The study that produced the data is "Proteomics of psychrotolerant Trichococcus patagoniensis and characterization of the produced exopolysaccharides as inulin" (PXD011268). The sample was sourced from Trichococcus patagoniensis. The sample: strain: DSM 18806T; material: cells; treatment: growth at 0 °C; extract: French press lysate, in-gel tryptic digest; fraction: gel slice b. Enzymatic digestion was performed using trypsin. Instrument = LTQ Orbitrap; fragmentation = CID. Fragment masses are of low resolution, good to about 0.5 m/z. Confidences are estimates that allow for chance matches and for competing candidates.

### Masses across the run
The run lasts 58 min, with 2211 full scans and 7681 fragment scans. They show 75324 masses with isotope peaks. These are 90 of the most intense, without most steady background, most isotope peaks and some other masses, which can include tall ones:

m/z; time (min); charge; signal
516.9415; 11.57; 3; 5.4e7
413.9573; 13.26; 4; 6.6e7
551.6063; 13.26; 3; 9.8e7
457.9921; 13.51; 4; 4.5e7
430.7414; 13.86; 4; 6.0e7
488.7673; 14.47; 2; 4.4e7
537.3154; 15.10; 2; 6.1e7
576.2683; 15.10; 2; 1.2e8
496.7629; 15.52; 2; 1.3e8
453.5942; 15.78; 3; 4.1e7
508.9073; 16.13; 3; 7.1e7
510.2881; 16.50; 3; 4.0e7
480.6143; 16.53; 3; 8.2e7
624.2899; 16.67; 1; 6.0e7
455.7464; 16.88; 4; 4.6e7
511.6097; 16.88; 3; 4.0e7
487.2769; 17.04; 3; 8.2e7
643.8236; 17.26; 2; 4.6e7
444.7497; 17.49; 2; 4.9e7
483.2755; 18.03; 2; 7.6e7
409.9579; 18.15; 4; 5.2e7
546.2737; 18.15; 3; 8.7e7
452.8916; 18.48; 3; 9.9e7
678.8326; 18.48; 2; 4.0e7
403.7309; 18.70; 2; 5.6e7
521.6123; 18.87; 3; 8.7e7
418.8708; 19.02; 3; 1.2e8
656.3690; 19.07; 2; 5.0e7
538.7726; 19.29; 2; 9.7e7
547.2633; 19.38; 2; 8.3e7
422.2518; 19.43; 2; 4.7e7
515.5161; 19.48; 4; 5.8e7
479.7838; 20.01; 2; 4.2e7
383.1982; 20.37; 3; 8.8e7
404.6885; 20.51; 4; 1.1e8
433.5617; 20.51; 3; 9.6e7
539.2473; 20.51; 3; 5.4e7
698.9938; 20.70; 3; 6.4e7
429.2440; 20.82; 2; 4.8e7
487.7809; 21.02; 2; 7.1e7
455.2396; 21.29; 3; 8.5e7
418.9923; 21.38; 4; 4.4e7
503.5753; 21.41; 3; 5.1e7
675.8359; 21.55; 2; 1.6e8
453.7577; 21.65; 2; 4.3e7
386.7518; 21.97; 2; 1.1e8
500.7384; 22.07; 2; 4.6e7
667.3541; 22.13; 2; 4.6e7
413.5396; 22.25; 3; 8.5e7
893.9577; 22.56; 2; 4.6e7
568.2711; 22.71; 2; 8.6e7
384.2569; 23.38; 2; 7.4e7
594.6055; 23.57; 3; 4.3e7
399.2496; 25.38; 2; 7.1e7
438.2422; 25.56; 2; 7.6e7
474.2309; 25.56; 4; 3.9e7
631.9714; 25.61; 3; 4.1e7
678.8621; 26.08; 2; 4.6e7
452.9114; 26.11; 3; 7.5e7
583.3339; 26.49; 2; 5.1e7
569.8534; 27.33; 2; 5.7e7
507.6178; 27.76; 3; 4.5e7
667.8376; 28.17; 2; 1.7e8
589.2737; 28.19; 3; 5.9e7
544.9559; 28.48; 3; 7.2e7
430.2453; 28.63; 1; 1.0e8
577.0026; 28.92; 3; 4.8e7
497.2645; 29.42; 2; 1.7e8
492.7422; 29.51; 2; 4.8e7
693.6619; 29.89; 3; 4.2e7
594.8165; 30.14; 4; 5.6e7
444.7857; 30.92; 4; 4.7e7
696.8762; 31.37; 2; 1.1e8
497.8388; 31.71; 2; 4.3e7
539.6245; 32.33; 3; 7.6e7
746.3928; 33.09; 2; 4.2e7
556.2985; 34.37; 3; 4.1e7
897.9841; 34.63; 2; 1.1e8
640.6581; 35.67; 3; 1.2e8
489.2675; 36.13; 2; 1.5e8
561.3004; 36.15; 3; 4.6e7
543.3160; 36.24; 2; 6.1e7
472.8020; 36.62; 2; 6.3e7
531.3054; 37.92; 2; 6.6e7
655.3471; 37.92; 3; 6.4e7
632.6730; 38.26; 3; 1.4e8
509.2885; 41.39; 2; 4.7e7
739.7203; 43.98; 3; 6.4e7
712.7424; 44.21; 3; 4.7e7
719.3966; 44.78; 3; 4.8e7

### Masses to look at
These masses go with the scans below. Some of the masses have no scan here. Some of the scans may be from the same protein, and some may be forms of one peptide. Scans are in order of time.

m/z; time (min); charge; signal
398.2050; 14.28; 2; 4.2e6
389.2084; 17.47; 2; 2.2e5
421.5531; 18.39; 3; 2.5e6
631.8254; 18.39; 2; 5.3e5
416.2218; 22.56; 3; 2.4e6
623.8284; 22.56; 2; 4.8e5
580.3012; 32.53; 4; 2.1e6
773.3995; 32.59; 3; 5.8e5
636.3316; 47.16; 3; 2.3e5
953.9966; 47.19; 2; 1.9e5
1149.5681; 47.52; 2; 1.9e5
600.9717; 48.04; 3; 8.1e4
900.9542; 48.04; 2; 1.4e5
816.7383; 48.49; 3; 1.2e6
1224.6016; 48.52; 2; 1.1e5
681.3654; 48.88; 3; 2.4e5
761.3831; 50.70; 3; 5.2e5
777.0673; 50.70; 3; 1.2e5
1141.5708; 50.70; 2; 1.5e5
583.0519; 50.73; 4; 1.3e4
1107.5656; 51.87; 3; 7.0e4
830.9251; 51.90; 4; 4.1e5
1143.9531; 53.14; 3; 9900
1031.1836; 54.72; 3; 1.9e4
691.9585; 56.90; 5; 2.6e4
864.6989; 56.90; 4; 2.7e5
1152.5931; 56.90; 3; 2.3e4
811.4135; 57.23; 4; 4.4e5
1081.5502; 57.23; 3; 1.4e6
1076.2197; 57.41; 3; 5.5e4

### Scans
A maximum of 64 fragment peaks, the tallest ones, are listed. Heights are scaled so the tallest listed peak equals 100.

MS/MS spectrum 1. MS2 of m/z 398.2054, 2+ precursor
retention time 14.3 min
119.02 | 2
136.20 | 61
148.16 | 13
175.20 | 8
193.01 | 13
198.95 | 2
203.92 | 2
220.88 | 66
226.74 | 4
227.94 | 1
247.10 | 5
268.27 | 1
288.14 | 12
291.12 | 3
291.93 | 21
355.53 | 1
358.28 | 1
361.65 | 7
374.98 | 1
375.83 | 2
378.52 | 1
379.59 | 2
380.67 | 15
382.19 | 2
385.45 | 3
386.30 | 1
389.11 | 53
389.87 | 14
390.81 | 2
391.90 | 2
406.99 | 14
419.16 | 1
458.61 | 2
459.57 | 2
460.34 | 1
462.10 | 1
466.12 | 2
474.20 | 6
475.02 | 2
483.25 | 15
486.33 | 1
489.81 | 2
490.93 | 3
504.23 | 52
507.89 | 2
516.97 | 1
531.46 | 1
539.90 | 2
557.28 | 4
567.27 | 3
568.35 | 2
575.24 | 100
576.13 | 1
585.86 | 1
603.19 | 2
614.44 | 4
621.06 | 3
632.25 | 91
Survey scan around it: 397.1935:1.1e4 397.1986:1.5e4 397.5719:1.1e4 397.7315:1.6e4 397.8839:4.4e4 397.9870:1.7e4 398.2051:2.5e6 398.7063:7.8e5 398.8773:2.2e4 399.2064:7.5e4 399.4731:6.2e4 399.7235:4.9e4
Assignments: y1 at 175.20, y2 at 288.14, y4 at 504.23, y5 at 575.24, y6 at 632.25, b2 at 220.88, b3 at 291.93, b4 at 406.99, b6 at 621.06, y5-H2O at 557.28, a2 at 193.01, y5 M+1 at 576.13
Putative peptide: YGADTLR
Match confidence: very strong

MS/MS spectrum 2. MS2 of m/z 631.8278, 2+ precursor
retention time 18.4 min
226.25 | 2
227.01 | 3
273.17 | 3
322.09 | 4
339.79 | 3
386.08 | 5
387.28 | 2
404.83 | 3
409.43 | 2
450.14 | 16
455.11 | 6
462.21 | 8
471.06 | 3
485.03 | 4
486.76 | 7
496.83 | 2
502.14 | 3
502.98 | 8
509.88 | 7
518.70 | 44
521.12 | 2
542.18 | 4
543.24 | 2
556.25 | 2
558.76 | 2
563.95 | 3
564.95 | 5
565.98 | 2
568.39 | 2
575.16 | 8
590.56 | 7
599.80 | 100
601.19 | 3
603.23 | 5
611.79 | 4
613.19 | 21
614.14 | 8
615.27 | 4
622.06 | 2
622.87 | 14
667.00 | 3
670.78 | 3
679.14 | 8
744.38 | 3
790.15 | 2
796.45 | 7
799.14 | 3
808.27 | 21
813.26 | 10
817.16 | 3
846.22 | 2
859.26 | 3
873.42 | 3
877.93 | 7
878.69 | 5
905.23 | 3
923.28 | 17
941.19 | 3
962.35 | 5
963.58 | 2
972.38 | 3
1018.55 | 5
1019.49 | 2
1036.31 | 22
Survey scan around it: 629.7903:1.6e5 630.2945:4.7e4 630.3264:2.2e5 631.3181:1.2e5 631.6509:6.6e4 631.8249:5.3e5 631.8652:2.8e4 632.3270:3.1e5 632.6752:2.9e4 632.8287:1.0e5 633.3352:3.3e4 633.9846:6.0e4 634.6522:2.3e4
Assignments: y3 at 450.14, y5 at 679.14, y6 at 808.27, y7 at 923.28, y7(2+) at 462.21, y8 at 1036.31, y8(2+) at 518.70, b2 at 227.01, b4 at 455.11, b7 at 813.26, y6-H2O at 790.15, y7-H2O at 905.23, prec-H2O(2+) at 622.87
Putative peptide: LLLDENDKM(ox)R
Match confidence: very strong

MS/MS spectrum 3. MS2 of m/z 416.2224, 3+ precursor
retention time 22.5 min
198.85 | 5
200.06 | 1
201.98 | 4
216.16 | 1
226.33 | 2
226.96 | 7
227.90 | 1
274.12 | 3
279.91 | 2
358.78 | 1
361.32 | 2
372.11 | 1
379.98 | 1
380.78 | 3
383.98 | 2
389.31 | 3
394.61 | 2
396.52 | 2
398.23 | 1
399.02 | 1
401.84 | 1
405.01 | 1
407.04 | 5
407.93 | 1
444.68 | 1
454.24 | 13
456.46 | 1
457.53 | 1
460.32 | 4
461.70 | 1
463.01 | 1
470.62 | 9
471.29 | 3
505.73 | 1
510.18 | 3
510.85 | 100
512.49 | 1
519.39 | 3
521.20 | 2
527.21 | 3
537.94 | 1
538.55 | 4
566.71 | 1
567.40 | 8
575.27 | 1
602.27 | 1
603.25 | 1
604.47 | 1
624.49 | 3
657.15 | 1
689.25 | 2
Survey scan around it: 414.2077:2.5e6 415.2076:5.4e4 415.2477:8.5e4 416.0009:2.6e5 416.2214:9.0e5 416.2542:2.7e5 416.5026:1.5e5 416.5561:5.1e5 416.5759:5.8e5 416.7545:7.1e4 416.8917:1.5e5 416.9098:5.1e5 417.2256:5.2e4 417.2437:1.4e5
Assignments: y7(2+) at 454.24, y8(2+) at 510.85, y9(2+) at 567.40, b8(2+) at 471.29
Putative peptide: LLLDENDKMR
Match confidence: very strong

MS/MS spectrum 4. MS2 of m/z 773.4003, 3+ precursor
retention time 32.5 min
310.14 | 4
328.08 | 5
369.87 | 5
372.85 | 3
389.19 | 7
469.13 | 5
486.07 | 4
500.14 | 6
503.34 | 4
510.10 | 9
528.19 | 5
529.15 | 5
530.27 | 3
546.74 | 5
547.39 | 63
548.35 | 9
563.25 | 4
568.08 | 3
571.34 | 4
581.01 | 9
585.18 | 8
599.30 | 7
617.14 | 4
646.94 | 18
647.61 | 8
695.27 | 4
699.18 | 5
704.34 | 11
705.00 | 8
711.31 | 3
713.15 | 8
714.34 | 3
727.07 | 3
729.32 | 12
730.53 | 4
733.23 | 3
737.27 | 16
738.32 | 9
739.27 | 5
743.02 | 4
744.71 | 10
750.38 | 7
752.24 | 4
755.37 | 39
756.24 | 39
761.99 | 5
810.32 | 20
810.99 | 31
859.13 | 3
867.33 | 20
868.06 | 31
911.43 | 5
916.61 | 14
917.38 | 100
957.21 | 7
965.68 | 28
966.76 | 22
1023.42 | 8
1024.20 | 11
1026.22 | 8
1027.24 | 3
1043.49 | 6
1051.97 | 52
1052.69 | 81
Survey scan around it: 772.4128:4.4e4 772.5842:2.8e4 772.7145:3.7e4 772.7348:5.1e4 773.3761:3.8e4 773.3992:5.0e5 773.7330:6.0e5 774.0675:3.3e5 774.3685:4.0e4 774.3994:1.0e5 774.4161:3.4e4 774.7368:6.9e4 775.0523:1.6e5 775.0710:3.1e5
Assignments: y3 at 389.19, y11(2+) at 646.94, y12(2+) at 704.34, y13(2+) at 761.99, y14(2+) at 810.32, y15(2+) at 867.33, y16(2+) at 917.38, y19(2+) at 1051.97, y20(3+) at 744.71, b9 at 911.43, b18(2+) at 965.68
Putative peptide: SKGNVVNPDDIVERYGADTLR
Match confidence: very strong

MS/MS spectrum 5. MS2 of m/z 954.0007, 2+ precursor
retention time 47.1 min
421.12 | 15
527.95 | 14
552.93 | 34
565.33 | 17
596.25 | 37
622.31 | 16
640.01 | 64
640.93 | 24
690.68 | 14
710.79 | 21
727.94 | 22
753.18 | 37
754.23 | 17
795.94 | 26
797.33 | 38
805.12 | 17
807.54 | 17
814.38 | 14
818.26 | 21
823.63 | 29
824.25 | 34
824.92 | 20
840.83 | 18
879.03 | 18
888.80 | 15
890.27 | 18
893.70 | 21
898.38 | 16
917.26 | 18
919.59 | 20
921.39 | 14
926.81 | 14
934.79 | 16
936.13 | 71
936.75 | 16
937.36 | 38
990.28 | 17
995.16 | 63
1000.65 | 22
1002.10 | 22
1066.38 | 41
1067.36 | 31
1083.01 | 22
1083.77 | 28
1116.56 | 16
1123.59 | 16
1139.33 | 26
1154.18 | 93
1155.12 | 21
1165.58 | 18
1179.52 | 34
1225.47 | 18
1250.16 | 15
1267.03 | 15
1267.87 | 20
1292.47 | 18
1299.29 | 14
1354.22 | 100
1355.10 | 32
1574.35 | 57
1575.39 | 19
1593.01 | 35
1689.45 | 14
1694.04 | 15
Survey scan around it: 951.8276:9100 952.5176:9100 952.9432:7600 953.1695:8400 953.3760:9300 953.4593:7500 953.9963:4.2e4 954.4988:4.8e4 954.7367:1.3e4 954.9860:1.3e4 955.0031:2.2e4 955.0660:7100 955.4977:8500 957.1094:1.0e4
Assignments: y5 at 552.93, y6 at 640.01, y7 at 753.18, y8 at 824.25, y10 at 1066.38, y11 at 1179.52, y12 at 1292.47, y15(2+) at 797.33, b7 at 727.94, y6 M+1 at 640.93, y7 M+1 at 754.23, y10 M+1 at 1067.36
Putative peptide: NVTDNALLLEAISGYDAK
Match confidence: very strong

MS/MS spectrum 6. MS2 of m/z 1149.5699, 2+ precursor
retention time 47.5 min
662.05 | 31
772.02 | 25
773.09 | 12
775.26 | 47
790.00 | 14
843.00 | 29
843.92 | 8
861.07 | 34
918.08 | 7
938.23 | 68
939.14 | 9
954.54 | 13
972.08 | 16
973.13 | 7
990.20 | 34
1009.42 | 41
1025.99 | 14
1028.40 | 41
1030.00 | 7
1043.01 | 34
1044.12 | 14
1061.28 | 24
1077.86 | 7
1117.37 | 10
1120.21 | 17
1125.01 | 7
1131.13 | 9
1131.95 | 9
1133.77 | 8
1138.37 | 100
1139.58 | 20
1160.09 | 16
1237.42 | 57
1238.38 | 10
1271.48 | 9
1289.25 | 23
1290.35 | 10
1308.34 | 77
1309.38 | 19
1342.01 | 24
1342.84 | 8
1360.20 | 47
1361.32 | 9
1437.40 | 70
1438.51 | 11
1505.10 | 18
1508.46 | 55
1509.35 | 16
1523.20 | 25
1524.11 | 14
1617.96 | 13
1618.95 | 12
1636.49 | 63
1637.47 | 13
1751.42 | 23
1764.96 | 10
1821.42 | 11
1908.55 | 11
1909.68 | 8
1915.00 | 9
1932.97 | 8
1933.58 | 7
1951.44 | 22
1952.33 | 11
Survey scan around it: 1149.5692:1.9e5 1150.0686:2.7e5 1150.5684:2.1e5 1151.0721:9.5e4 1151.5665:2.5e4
Assignments: y7 at 775.26, y8 at 938.23, y9 at 1009.42, y10 at 1138.37, y11 at 1237.42, y12 at 1308.34, y13 at 1437.40, y14 at 1508.46, y18 at 1908.55, y19(2+) at 1028.40, b7 at 790.00, b8 at 861.07, b9 at 990.20, b10 at 1061.28, b11 at 1160.09, b12 at 1289.25, b13 at 1360.20, b14 at 1523.20, b16 at 1751.42, b18 at 1951.44, y10-H2O at 1120.21, b7-H2O at 772.02, b8-H2O at 843.00, b9-H2O at 972.08, b18-H2O at 1933.58, y6 or b6 at 662.05, y15 or b15 at 1636.49, y8 M+1 at 939.14, y11 M+1 at 1238.38, b12 M+1 at 1290.35, y12 M+1 at 1309.38, b13 M+1 at 1361.32, y13 M+1 at 1438.51, y14 M+1 at 1509.35, b14 M+1 at 1524.11, y18 M+1 at 1909.68, b18 M+1 at 1952.33
Putative peptide: EIM(ox)SGQQAEAVEAYIDSISLK
Match confidence: very strong

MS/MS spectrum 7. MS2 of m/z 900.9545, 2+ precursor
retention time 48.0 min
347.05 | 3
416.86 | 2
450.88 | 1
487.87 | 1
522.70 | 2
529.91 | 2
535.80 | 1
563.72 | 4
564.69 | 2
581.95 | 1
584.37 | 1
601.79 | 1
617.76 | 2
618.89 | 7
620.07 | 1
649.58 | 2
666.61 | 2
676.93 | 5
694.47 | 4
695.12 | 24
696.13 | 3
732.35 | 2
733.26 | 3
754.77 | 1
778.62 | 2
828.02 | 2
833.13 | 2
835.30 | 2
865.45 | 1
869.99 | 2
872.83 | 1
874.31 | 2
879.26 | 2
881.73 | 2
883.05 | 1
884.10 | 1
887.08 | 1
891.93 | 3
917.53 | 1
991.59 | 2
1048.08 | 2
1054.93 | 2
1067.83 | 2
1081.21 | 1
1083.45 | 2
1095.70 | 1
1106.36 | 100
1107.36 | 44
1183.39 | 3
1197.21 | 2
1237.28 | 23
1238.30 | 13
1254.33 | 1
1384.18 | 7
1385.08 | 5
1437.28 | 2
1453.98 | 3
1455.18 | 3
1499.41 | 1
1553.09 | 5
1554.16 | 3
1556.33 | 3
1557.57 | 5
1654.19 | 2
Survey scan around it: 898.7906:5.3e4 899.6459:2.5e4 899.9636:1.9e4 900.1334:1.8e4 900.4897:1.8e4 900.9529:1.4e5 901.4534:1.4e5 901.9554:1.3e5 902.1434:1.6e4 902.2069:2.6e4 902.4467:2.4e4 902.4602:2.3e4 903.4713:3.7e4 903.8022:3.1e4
Assignments: y3 at 347.05, y7 at 733.26, y10 at 1106.36, y11 at 1237.28, y14(2+) at 778.62, y15(2+) at 835.30, b6 at 695.12, b10 at 1183.39, b6-H2O at 676.93, prec-H2O(2+) at 891.93, b6 M+1 at 696.13, y10 M+1 at 1107.36, y11 M+1 at 1238.30
Putative peptide: MLGDFMPIYDATVVTK
Match confidence: very strong

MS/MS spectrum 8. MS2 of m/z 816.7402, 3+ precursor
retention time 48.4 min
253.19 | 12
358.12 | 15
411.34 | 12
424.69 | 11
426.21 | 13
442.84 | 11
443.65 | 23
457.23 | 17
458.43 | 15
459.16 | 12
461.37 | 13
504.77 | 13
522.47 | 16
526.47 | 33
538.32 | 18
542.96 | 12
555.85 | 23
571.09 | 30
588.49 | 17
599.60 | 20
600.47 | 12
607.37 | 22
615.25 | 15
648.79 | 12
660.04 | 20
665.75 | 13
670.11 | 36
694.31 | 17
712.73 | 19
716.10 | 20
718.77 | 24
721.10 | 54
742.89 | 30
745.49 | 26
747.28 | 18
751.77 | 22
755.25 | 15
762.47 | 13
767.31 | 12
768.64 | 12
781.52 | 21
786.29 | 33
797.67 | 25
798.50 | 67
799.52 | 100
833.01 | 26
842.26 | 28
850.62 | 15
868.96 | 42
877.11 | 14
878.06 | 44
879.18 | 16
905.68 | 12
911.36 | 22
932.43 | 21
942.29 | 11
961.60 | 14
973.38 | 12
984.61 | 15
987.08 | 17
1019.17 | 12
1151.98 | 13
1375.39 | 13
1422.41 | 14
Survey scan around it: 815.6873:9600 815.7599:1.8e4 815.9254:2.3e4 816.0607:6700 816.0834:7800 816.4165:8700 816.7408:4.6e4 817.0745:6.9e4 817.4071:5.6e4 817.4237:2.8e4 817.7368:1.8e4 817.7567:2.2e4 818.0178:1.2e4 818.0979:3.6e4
Assignments: y12(2+) at 721.10, y13(2+) at 786.29, y14(2+) at 842.26, y15(2+) at 878.06, y17(2+) at 987.08, b6 at 694.31, b13(2+) at 718.77, y15-H2O(2+) at 868.96, b4-NH3 at 459.16, b7-H2O at 747.28
Putative peptide: IYQAAFALEQANDYLEQHPNL
Match confidence: strong

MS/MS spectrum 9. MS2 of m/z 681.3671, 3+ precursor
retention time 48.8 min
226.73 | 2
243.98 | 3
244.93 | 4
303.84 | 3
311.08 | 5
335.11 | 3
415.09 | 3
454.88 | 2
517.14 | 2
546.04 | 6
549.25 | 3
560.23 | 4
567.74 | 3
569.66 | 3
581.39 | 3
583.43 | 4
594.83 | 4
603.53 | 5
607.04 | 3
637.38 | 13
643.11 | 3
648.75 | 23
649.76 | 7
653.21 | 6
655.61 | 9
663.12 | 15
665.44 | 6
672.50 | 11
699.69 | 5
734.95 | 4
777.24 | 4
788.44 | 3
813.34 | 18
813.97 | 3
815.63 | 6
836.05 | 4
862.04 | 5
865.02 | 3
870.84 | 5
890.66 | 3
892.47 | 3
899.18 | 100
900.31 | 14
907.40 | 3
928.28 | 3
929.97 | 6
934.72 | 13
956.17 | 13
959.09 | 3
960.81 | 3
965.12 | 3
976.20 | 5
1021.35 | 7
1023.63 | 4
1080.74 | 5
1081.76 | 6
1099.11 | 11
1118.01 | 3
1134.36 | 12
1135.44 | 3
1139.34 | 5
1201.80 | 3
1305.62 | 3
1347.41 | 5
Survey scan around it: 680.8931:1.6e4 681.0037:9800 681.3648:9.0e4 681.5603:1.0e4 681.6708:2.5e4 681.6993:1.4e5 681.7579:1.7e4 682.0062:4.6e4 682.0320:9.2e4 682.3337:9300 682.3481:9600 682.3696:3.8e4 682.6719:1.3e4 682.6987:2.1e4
Assignments: y7 at 788.44, y14(2+) at 813.34, y16(2+) at 899.18, y17(2+) at 956.17
Putative peptide: MLGDFMPIYDATVVTKLK
Match confidence: strong

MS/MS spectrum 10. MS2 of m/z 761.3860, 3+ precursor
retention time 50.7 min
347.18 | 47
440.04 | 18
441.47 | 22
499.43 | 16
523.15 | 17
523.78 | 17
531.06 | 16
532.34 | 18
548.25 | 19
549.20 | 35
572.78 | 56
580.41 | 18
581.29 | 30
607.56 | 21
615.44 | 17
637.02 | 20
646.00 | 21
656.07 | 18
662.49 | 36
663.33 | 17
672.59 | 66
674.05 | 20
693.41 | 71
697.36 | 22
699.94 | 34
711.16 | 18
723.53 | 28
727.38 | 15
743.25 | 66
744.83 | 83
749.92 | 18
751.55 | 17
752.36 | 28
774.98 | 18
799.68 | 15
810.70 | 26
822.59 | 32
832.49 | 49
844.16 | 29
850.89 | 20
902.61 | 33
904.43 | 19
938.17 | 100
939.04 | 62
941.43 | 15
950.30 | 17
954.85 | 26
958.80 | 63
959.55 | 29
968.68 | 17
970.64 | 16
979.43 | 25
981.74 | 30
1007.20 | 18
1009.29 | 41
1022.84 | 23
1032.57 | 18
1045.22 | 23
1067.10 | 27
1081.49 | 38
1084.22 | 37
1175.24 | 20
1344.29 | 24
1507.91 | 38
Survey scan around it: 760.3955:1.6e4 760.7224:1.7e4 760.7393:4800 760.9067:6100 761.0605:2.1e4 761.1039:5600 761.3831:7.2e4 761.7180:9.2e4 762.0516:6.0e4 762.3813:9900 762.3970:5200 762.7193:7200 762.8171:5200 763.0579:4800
Assignments: y3 at 347.18, y6 at 662.49, y9 at 1009.29, y18(2+) at 954.85, b10(2+) at 523.15, b11(2+) at 572.78, b13(2+) at 672.59, b18(2+) at 968.68, b18-H2O(2+) at 959.55, y12-H2O(2+) or b6 at 646.00, b15(2+) or y15-NH3(2+) at 810.70, y6 M+1 at 663.33
Putative peptide: EIMSGQQAEAVEAYIDSISLK
Match confidence: strong

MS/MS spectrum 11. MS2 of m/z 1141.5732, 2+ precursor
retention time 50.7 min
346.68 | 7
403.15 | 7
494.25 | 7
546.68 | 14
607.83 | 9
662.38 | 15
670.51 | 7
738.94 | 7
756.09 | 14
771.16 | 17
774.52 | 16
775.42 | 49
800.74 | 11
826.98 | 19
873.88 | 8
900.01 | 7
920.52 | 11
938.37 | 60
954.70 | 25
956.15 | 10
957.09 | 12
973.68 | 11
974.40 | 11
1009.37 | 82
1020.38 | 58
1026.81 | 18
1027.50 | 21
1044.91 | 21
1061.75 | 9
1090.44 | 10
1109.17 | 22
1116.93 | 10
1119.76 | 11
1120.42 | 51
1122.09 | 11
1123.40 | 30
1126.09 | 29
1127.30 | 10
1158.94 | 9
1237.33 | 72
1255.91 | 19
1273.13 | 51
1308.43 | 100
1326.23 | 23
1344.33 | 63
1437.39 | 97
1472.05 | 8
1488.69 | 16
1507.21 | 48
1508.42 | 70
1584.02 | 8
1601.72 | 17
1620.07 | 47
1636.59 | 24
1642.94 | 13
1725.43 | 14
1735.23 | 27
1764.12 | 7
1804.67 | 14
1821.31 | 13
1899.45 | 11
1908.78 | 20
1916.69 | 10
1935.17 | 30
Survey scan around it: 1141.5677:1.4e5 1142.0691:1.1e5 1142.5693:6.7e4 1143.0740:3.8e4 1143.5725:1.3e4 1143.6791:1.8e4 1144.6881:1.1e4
Against scan 6, the neutral mass is about 15.99 Da lighter. Recurring here: scan 6's y7, y8, y9, y11, y12, y13, y14 and y18. Moved by the same mass, divided by the ion's charge: that scan's b9 to 974.40, b12 to 1273.13, b13 to 1344.33, b14 to 1507.21, y19(2+) to 1020.38.
Assignments: y7 at 775.42, y8 at 938.37, y9 at 1009.37, y11 at 1237.33, y12 at 1308.43, y13 at 1437.39, y14 at 1508.42, y15 at 1636.59, y18 at 1908.78, y18(2+) at 954.70, y19(2+) at 1020.38, b9 at 974.40, b12 at 1273.13, b13 at 1344.33, b14 at 1507.21, y16-H2O(2+) at 873.88, b7-H2O at 756.09, b8-H2O at 826.98, b9-H2O at 956.15, b9-NH3 at 957.09, b13-H2O at 1326.23, y17-NH3 or b17-H2O at 1804.67
Putative peptide: EIMSGQQAEAVEAYIDSISLK
Match confidence: very strong

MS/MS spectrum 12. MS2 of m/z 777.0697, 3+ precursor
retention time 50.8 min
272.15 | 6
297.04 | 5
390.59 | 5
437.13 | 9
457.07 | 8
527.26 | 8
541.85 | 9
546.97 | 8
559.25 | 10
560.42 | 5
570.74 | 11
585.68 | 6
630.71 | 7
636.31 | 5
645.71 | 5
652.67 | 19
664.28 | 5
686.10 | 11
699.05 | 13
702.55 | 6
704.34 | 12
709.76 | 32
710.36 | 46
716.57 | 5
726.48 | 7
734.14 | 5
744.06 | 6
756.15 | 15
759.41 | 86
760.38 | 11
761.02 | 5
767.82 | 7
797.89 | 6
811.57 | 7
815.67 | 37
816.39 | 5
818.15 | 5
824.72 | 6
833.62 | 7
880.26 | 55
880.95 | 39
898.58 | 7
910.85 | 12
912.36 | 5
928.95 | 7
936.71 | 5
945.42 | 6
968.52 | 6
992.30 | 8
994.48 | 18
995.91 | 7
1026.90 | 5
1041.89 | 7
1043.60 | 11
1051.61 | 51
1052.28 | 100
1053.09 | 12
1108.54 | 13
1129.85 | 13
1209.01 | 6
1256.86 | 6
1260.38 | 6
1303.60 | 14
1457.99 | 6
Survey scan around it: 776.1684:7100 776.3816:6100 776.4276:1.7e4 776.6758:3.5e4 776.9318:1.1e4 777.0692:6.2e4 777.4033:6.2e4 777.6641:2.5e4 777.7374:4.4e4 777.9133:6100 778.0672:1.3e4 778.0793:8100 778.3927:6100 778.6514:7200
Assignments: y9(2+) at 559.25, y10 at 1303.60, y10(2+) at 652.67, y11(2+) at 709.76, y12(2+) at 759.41, y13(2+) at 815.67, y14(2+) at 880.26, y16(2+) at 994.48, y17(2+) at 1052.28, y18(2+) at 1108.54, b4 at 457.07
Putative peptide: LLDDLELVDWPESIKEMQR
Match confidence: very strong

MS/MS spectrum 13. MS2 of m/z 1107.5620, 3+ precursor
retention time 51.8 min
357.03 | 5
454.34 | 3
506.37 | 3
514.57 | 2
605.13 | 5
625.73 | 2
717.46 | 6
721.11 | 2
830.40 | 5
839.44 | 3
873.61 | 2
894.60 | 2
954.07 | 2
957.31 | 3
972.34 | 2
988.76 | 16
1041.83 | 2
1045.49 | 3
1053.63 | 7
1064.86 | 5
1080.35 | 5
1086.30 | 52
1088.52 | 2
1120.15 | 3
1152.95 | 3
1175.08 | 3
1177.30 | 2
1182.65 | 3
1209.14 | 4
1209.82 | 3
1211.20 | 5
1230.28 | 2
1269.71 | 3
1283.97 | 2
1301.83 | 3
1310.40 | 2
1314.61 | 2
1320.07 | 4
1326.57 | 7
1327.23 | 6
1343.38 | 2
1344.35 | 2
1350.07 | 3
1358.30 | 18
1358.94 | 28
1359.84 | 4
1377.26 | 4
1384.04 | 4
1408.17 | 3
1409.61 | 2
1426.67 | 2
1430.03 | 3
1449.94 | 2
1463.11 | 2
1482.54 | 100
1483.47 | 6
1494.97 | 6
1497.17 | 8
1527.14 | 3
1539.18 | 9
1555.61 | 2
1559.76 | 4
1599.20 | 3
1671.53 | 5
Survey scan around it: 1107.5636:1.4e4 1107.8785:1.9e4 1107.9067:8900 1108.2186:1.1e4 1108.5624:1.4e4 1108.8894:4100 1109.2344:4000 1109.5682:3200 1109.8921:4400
Assignments: y23(2+) at 1209.14, y25(2+) at 1310.40, y26(2+) at 1358.94, y27(2+) at 1408.17, b4 at 506.37, b5 at 605.13, b22(2+) at 1175.08, b28(2+) at 1494.97, b10-H2O at 1086.30
Putative peptide: TKEM(ox)VPSDISNDEM(ox)IALALGNSVIKEGIEGK
Match confidence: very strong

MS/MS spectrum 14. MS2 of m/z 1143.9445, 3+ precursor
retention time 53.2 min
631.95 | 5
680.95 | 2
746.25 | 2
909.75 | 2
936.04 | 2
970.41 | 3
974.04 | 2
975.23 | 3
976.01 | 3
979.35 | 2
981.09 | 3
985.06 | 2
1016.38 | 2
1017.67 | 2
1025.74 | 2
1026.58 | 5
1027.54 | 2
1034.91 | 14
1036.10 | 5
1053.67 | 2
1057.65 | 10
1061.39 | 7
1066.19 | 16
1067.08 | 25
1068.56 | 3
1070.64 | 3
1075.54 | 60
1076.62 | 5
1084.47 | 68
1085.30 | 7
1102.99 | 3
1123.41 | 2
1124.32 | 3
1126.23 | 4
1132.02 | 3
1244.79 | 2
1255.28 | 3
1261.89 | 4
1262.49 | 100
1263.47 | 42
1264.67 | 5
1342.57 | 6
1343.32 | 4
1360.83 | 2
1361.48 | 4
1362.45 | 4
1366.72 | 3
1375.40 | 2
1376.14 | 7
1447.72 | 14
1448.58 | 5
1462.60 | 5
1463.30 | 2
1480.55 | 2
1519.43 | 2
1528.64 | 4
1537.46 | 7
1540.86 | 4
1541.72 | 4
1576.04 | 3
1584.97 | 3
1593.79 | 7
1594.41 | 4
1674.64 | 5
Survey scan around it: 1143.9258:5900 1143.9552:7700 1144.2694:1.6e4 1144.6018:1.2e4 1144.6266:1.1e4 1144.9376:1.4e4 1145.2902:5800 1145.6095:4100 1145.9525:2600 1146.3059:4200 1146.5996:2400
Assignments: y11 at 1262.49, y13 at 1462.60, y24(2+) at 1342.57, y26(2+) at 1447.72, y28(2+) at 1540.86, b6 at 746.25, b18(2+) at 1034.91, b19(2+) at 1084.47, b26(2+) at 1480.55, b19-H2O(2+) at 1075.54, y11 M+1 at 1263.47
Putative peptide: YWGEPIPVIHWENGTSTTVPENELPLLLPK
Match confidence: strong

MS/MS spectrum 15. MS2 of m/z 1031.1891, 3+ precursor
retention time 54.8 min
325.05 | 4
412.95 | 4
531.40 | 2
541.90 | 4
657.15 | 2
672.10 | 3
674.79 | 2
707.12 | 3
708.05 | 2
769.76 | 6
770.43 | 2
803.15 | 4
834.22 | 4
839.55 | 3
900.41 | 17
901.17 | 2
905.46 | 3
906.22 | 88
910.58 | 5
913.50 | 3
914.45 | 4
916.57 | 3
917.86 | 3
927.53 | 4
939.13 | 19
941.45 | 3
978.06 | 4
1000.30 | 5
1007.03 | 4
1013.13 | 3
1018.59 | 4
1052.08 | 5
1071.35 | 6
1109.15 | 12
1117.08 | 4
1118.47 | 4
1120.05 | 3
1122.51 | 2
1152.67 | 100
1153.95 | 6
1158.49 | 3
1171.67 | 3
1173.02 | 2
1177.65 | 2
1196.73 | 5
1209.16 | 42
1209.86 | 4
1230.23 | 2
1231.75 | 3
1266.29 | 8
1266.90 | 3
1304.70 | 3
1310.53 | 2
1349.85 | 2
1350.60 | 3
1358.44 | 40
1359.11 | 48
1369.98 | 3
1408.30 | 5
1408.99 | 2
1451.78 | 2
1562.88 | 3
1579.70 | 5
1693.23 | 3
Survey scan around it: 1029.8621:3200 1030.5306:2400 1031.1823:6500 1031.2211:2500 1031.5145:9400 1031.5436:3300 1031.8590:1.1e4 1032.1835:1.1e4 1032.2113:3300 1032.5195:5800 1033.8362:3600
Compared with scan 13, this peptide measures about 229.12 Da lighter. Recurring here: that scan's y23(2+), y26(2+) and y27(2+).
Assignments: y21(2+) at 1109.15, y22(2+) at 1152.67, y23(2+) at 1209.16, y24(2+) at 1266.90, y26(2+) at 1359.11, y26(3+) at 906.22, y27(2+) at 1408.30, y27(3+) at 939.13, b15(2+) at 839.55, y26-H2O(3+) at 900.41, b7-H2O at 770.43
Putative peptide: EM(ox)VPSDISNDEM(ox)IALALGNSVIKEGIEGK
Match confidence: strong

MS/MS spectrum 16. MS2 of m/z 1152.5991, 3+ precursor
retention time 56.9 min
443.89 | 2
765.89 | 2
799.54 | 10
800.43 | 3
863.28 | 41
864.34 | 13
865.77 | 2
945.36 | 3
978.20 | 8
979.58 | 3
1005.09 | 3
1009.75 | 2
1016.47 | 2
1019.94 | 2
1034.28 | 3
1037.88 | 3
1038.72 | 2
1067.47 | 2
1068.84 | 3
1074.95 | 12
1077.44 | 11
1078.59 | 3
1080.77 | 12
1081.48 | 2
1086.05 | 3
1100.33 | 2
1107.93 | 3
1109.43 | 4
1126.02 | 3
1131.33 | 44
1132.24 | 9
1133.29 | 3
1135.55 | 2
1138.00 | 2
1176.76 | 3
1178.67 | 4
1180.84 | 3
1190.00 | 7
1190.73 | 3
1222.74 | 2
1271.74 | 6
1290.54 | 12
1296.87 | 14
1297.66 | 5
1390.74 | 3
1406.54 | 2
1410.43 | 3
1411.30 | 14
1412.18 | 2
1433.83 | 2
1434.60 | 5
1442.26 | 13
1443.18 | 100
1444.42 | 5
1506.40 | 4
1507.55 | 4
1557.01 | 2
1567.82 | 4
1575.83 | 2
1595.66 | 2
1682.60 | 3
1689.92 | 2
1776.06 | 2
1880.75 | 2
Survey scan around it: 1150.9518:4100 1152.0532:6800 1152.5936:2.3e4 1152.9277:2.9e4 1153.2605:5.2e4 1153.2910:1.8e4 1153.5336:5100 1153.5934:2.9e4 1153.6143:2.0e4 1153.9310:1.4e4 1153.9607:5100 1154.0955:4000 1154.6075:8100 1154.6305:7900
Assignments: y8 at 863.28, y9 at 978.20, y10 at 1077.44, y12 at 1290.54, y14 at 1575.83, y22(2+) at 1178.67, y24(2+) at 1271.74, y28(2+) at 1443.18, y31(3+) at 1080.77, b11 at 1100.33, b16 at 1567.82, b19 at 1880.75, b20(2+) at 1034.28, b23(2+) at 1190.00, b25(2+) at 1296.87, y21-H2O(2+) at 1126.02, b22-H2O(2+) at 1131.33, y8 M+1 at 864.34, y10 M+1 at 1078.59
Putative peptide: TDQVKPSGTGESPLAVIAEWVNVVDPTTGM(ox)KGR
Match confidence: strong

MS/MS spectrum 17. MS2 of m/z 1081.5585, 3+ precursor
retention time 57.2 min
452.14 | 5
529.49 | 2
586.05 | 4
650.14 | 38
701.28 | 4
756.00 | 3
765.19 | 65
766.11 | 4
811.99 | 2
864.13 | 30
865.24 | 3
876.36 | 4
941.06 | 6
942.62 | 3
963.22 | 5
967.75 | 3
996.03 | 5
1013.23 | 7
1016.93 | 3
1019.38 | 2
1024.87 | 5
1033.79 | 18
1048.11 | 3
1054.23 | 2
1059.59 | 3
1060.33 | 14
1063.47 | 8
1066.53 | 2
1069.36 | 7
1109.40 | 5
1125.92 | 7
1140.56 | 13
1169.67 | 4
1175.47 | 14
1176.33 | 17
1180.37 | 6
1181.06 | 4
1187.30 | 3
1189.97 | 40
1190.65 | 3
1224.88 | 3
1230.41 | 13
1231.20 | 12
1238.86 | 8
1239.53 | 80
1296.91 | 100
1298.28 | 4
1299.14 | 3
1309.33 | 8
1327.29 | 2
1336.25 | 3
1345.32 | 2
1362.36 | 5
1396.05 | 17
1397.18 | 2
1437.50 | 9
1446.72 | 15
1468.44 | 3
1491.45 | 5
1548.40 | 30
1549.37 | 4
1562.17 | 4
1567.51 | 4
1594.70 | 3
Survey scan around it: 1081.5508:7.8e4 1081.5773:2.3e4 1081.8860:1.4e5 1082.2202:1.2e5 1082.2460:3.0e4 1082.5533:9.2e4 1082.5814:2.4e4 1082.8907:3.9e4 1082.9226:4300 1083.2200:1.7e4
Against scan 16, this peptide measures about 213.12 Da lighter. Recurring here: scan 16's b16, b20(2+), b23(2+) and b25(2+). Moved by the same mass: that scan's y8 to 650.14 (y6 here), y9 to 765.19 (y7 here), y10 to 864.13 (y8 here), y14 to 1362.36 (y12 here).
Assignments: y4 at 452.14, y6 at 650.14, y7 at 765.19, y8 at 864.13, y9 at 963.22, y11 at 1176.33, y12 at 1362.36, y13 at 1491.45, b12 at 1187.30, b15 at 1468.44, b16 at 1567.51, b18(2+) at 876.36, b19(2+) at 941.06, b20(2+) at 1033.79, b22(2+) at 1140.56, b23(2+) at 1189.97, b24(2+) at 1239.53, b25(2+) at 1296.91, b27(2+) at 1396.05, b28(2+) at 1446.72, b30(2+) at 1548.40, y10-NH3 at 1060.33, b24-H2O(2+) at 1230.41, b28-H2O(2+) at 1437.50, y20-NH3(2+) or y20-H2O(2+) at 1063.47, y7 M+1 at 766.11, y8 M+1 at 865.24
Putative peptide: TDQVKPSGTGESPLAVIAEWVNVVDPTTGM(ox)K
Match confidence: very strong

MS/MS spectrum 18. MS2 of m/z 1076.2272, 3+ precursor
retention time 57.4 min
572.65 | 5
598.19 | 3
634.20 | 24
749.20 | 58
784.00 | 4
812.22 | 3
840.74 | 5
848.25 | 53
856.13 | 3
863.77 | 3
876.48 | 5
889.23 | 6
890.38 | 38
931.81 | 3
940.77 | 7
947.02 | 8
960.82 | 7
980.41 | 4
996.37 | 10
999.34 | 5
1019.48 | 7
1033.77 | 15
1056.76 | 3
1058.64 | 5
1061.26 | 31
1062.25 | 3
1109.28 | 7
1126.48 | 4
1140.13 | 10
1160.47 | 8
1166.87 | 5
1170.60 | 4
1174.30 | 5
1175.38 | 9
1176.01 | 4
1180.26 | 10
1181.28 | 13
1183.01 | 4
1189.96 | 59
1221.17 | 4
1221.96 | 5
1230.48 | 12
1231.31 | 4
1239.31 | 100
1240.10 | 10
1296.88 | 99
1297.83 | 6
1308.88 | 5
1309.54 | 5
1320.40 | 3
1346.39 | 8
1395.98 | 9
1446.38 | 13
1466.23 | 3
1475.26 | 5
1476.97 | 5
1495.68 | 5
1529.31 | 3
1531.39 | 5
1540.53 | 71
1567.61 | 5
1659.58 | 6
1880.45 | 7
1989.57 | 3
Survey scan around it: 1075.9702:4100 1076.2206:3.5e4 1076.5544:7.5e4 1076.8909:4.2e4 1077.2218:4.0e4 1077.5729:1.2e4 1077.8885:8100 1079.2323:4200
Compared with scan 17, this peptide measures about 15.99 Da lighter. Shared peaks include scan 17's b18(2+), b19(2+), b20(2+), b23(2+), b24(2+), b25(2+), b27(2+) and b28(2+). Moved by the same mass, divided by the ion's charge: scan 17's b30(2+) to 1540.53, y6 to 634.20, y7 to 749.20, y8 to 848.25, y11 to 1160.47.
Assignments: y6 at 634.20, y7 at 749.20, y8 at 848.25, y10 at 1061.26, y11 at 1160.47, y12 at 1346.39, y15 at 1659.58, b16 at 1567.61, b17(2+) at 840.74, b18(2+) at 876.48, b19(2+) at 940.77, b20(2+) at 1033.77, b23(2+) at 1189.96, b24(2+) at 1239.31, b25(2+) at 1296.88, b27(2+) at 1395.98, b28(2+) at 1446.38, b29(2+) at 1475.26, b30(2+) at 1540.53, b19-H2O(2+) at 931.81, b24-H2O(2+) at 1230.48, b29-H2O(2+) at 1466.23, b23-H2O(2+) or b23-NH3(2+) at 1181.28, y10 M+1 at 1062.25
Putative peptide: TDQVKPSGTGESPLAVIAEWVNVVDPTTGMK
Match confidence: strong

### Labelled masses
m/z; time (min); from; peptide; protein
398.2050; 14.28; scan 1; YGADTLR; leuS
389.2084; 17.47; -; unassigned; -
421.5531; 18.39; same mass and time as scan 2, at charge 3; LLLDENDKM(ox)R; leuS
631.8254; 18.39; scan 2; LLLDENDKM(ox)R; leuS
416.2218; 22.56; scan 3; LLLDENDKMR; leuS
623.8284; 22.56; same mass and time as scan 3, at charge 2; LLLDENDKMR; leuS
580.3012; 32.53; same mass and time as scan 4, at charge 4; SKGNVVNPDDIVERYGADTLR; leuS
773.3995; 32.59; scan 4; SKGNVVNPDDIVERYGADTLR; leuS
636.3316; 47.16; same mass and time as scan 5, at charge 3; NVTDNALLLEAISGYDAK; gatA
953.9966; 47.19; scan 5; NVTDNALLLEAISGYDAK; gatA
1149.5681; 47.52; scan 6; EIM(ox)SGQQAEAVEAYIDSISLK; leuS
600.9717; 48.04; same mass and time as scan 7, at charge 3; MLGDFMPIYDATVVTK; gatA
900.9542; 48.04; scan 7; MLGDFMPIYDATVVTK; gatA
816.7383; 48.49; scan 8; IYQAAFALEQANDYLEQHPNL; gatA
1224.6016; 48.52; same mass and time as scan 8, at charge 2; IYQAAFALEQANDYLEQHPNL; gatA
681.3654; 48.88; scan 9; MLGDFMPIYDATVVTKLK; gatA
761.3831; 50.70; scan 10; EIMSGQQAEAVEAYIDSISLK; leuS
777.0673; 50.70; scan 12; LLDDLELVDWPESIKEMQR; leuS
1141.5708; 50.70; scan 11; EIMSGQQAEAVEAYIDSISLK; leuS
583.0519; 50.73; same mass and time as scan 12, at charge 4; LLDDLELVDWPESIKEMQR; leuS
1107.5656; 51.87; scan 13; TKEM(ox)VPSDISNDEM(ox)IALALGNSVIKEGIEGK; leuS
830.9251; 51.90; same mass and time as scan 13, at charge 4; TKEM(ox)VPSDISNDEM(ox)IALALGNSVIKEGIEGK; leuS
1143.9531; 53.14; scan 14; YWGEPIPVIHWENGTSTTVPENELPLLLPK; leuS
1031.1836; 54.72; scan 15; EM(ox)VPSDISNDEM(ox)IALALGNSVIKEGIEGK; leuS
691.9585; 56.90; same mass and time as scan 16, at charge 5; TDQVKPSGTGESPLAVIAEWVNVVDPTTGM(ox)KGR; leuS
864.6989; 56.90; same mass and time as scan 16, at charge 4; TDQVKPSGTGESPLAVIAEWVNVVDPTTGM(ox)KGR; leuS
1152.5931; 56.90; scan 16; TDQVKPSGTGESPLAVIAEWVNVVDPTTGM(ox)KGR; leuS
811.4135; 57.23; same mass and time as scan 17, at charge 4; TDQVKPSGTGESPLAVIAEWVNVVDPTTGM(ox)K; leuS
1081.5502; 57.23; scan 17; TDQVKPSGTGESPLAVIAEWVNVVDPTTGM(ox)K; leuS
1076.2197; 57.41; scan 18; TDQVKPSGTGESPLAVIAEWVNVVDPTTGMK; leuS

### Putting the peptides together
- Scans 1, 2, 3, 4, 6, 10, 11, 12, 13, 14, 15, 16, 17 and 18: 10 peptides of Leucine--tRNA ligase (leuS, A0A2T5IKM5). These scans cover residues 201-219, 268-288, 422-484, 580-600, 633-642 and 756-786 of its 804 residues.
- Scans 5, 7, 8 and 9: 4 peptides of Glutamyl-tRNA(Gln) amidotransferase subunit A (gatA, A0A2T5IMB0). These scans cover residues 93-110, 217-234 and 464-484 of its 484 residues.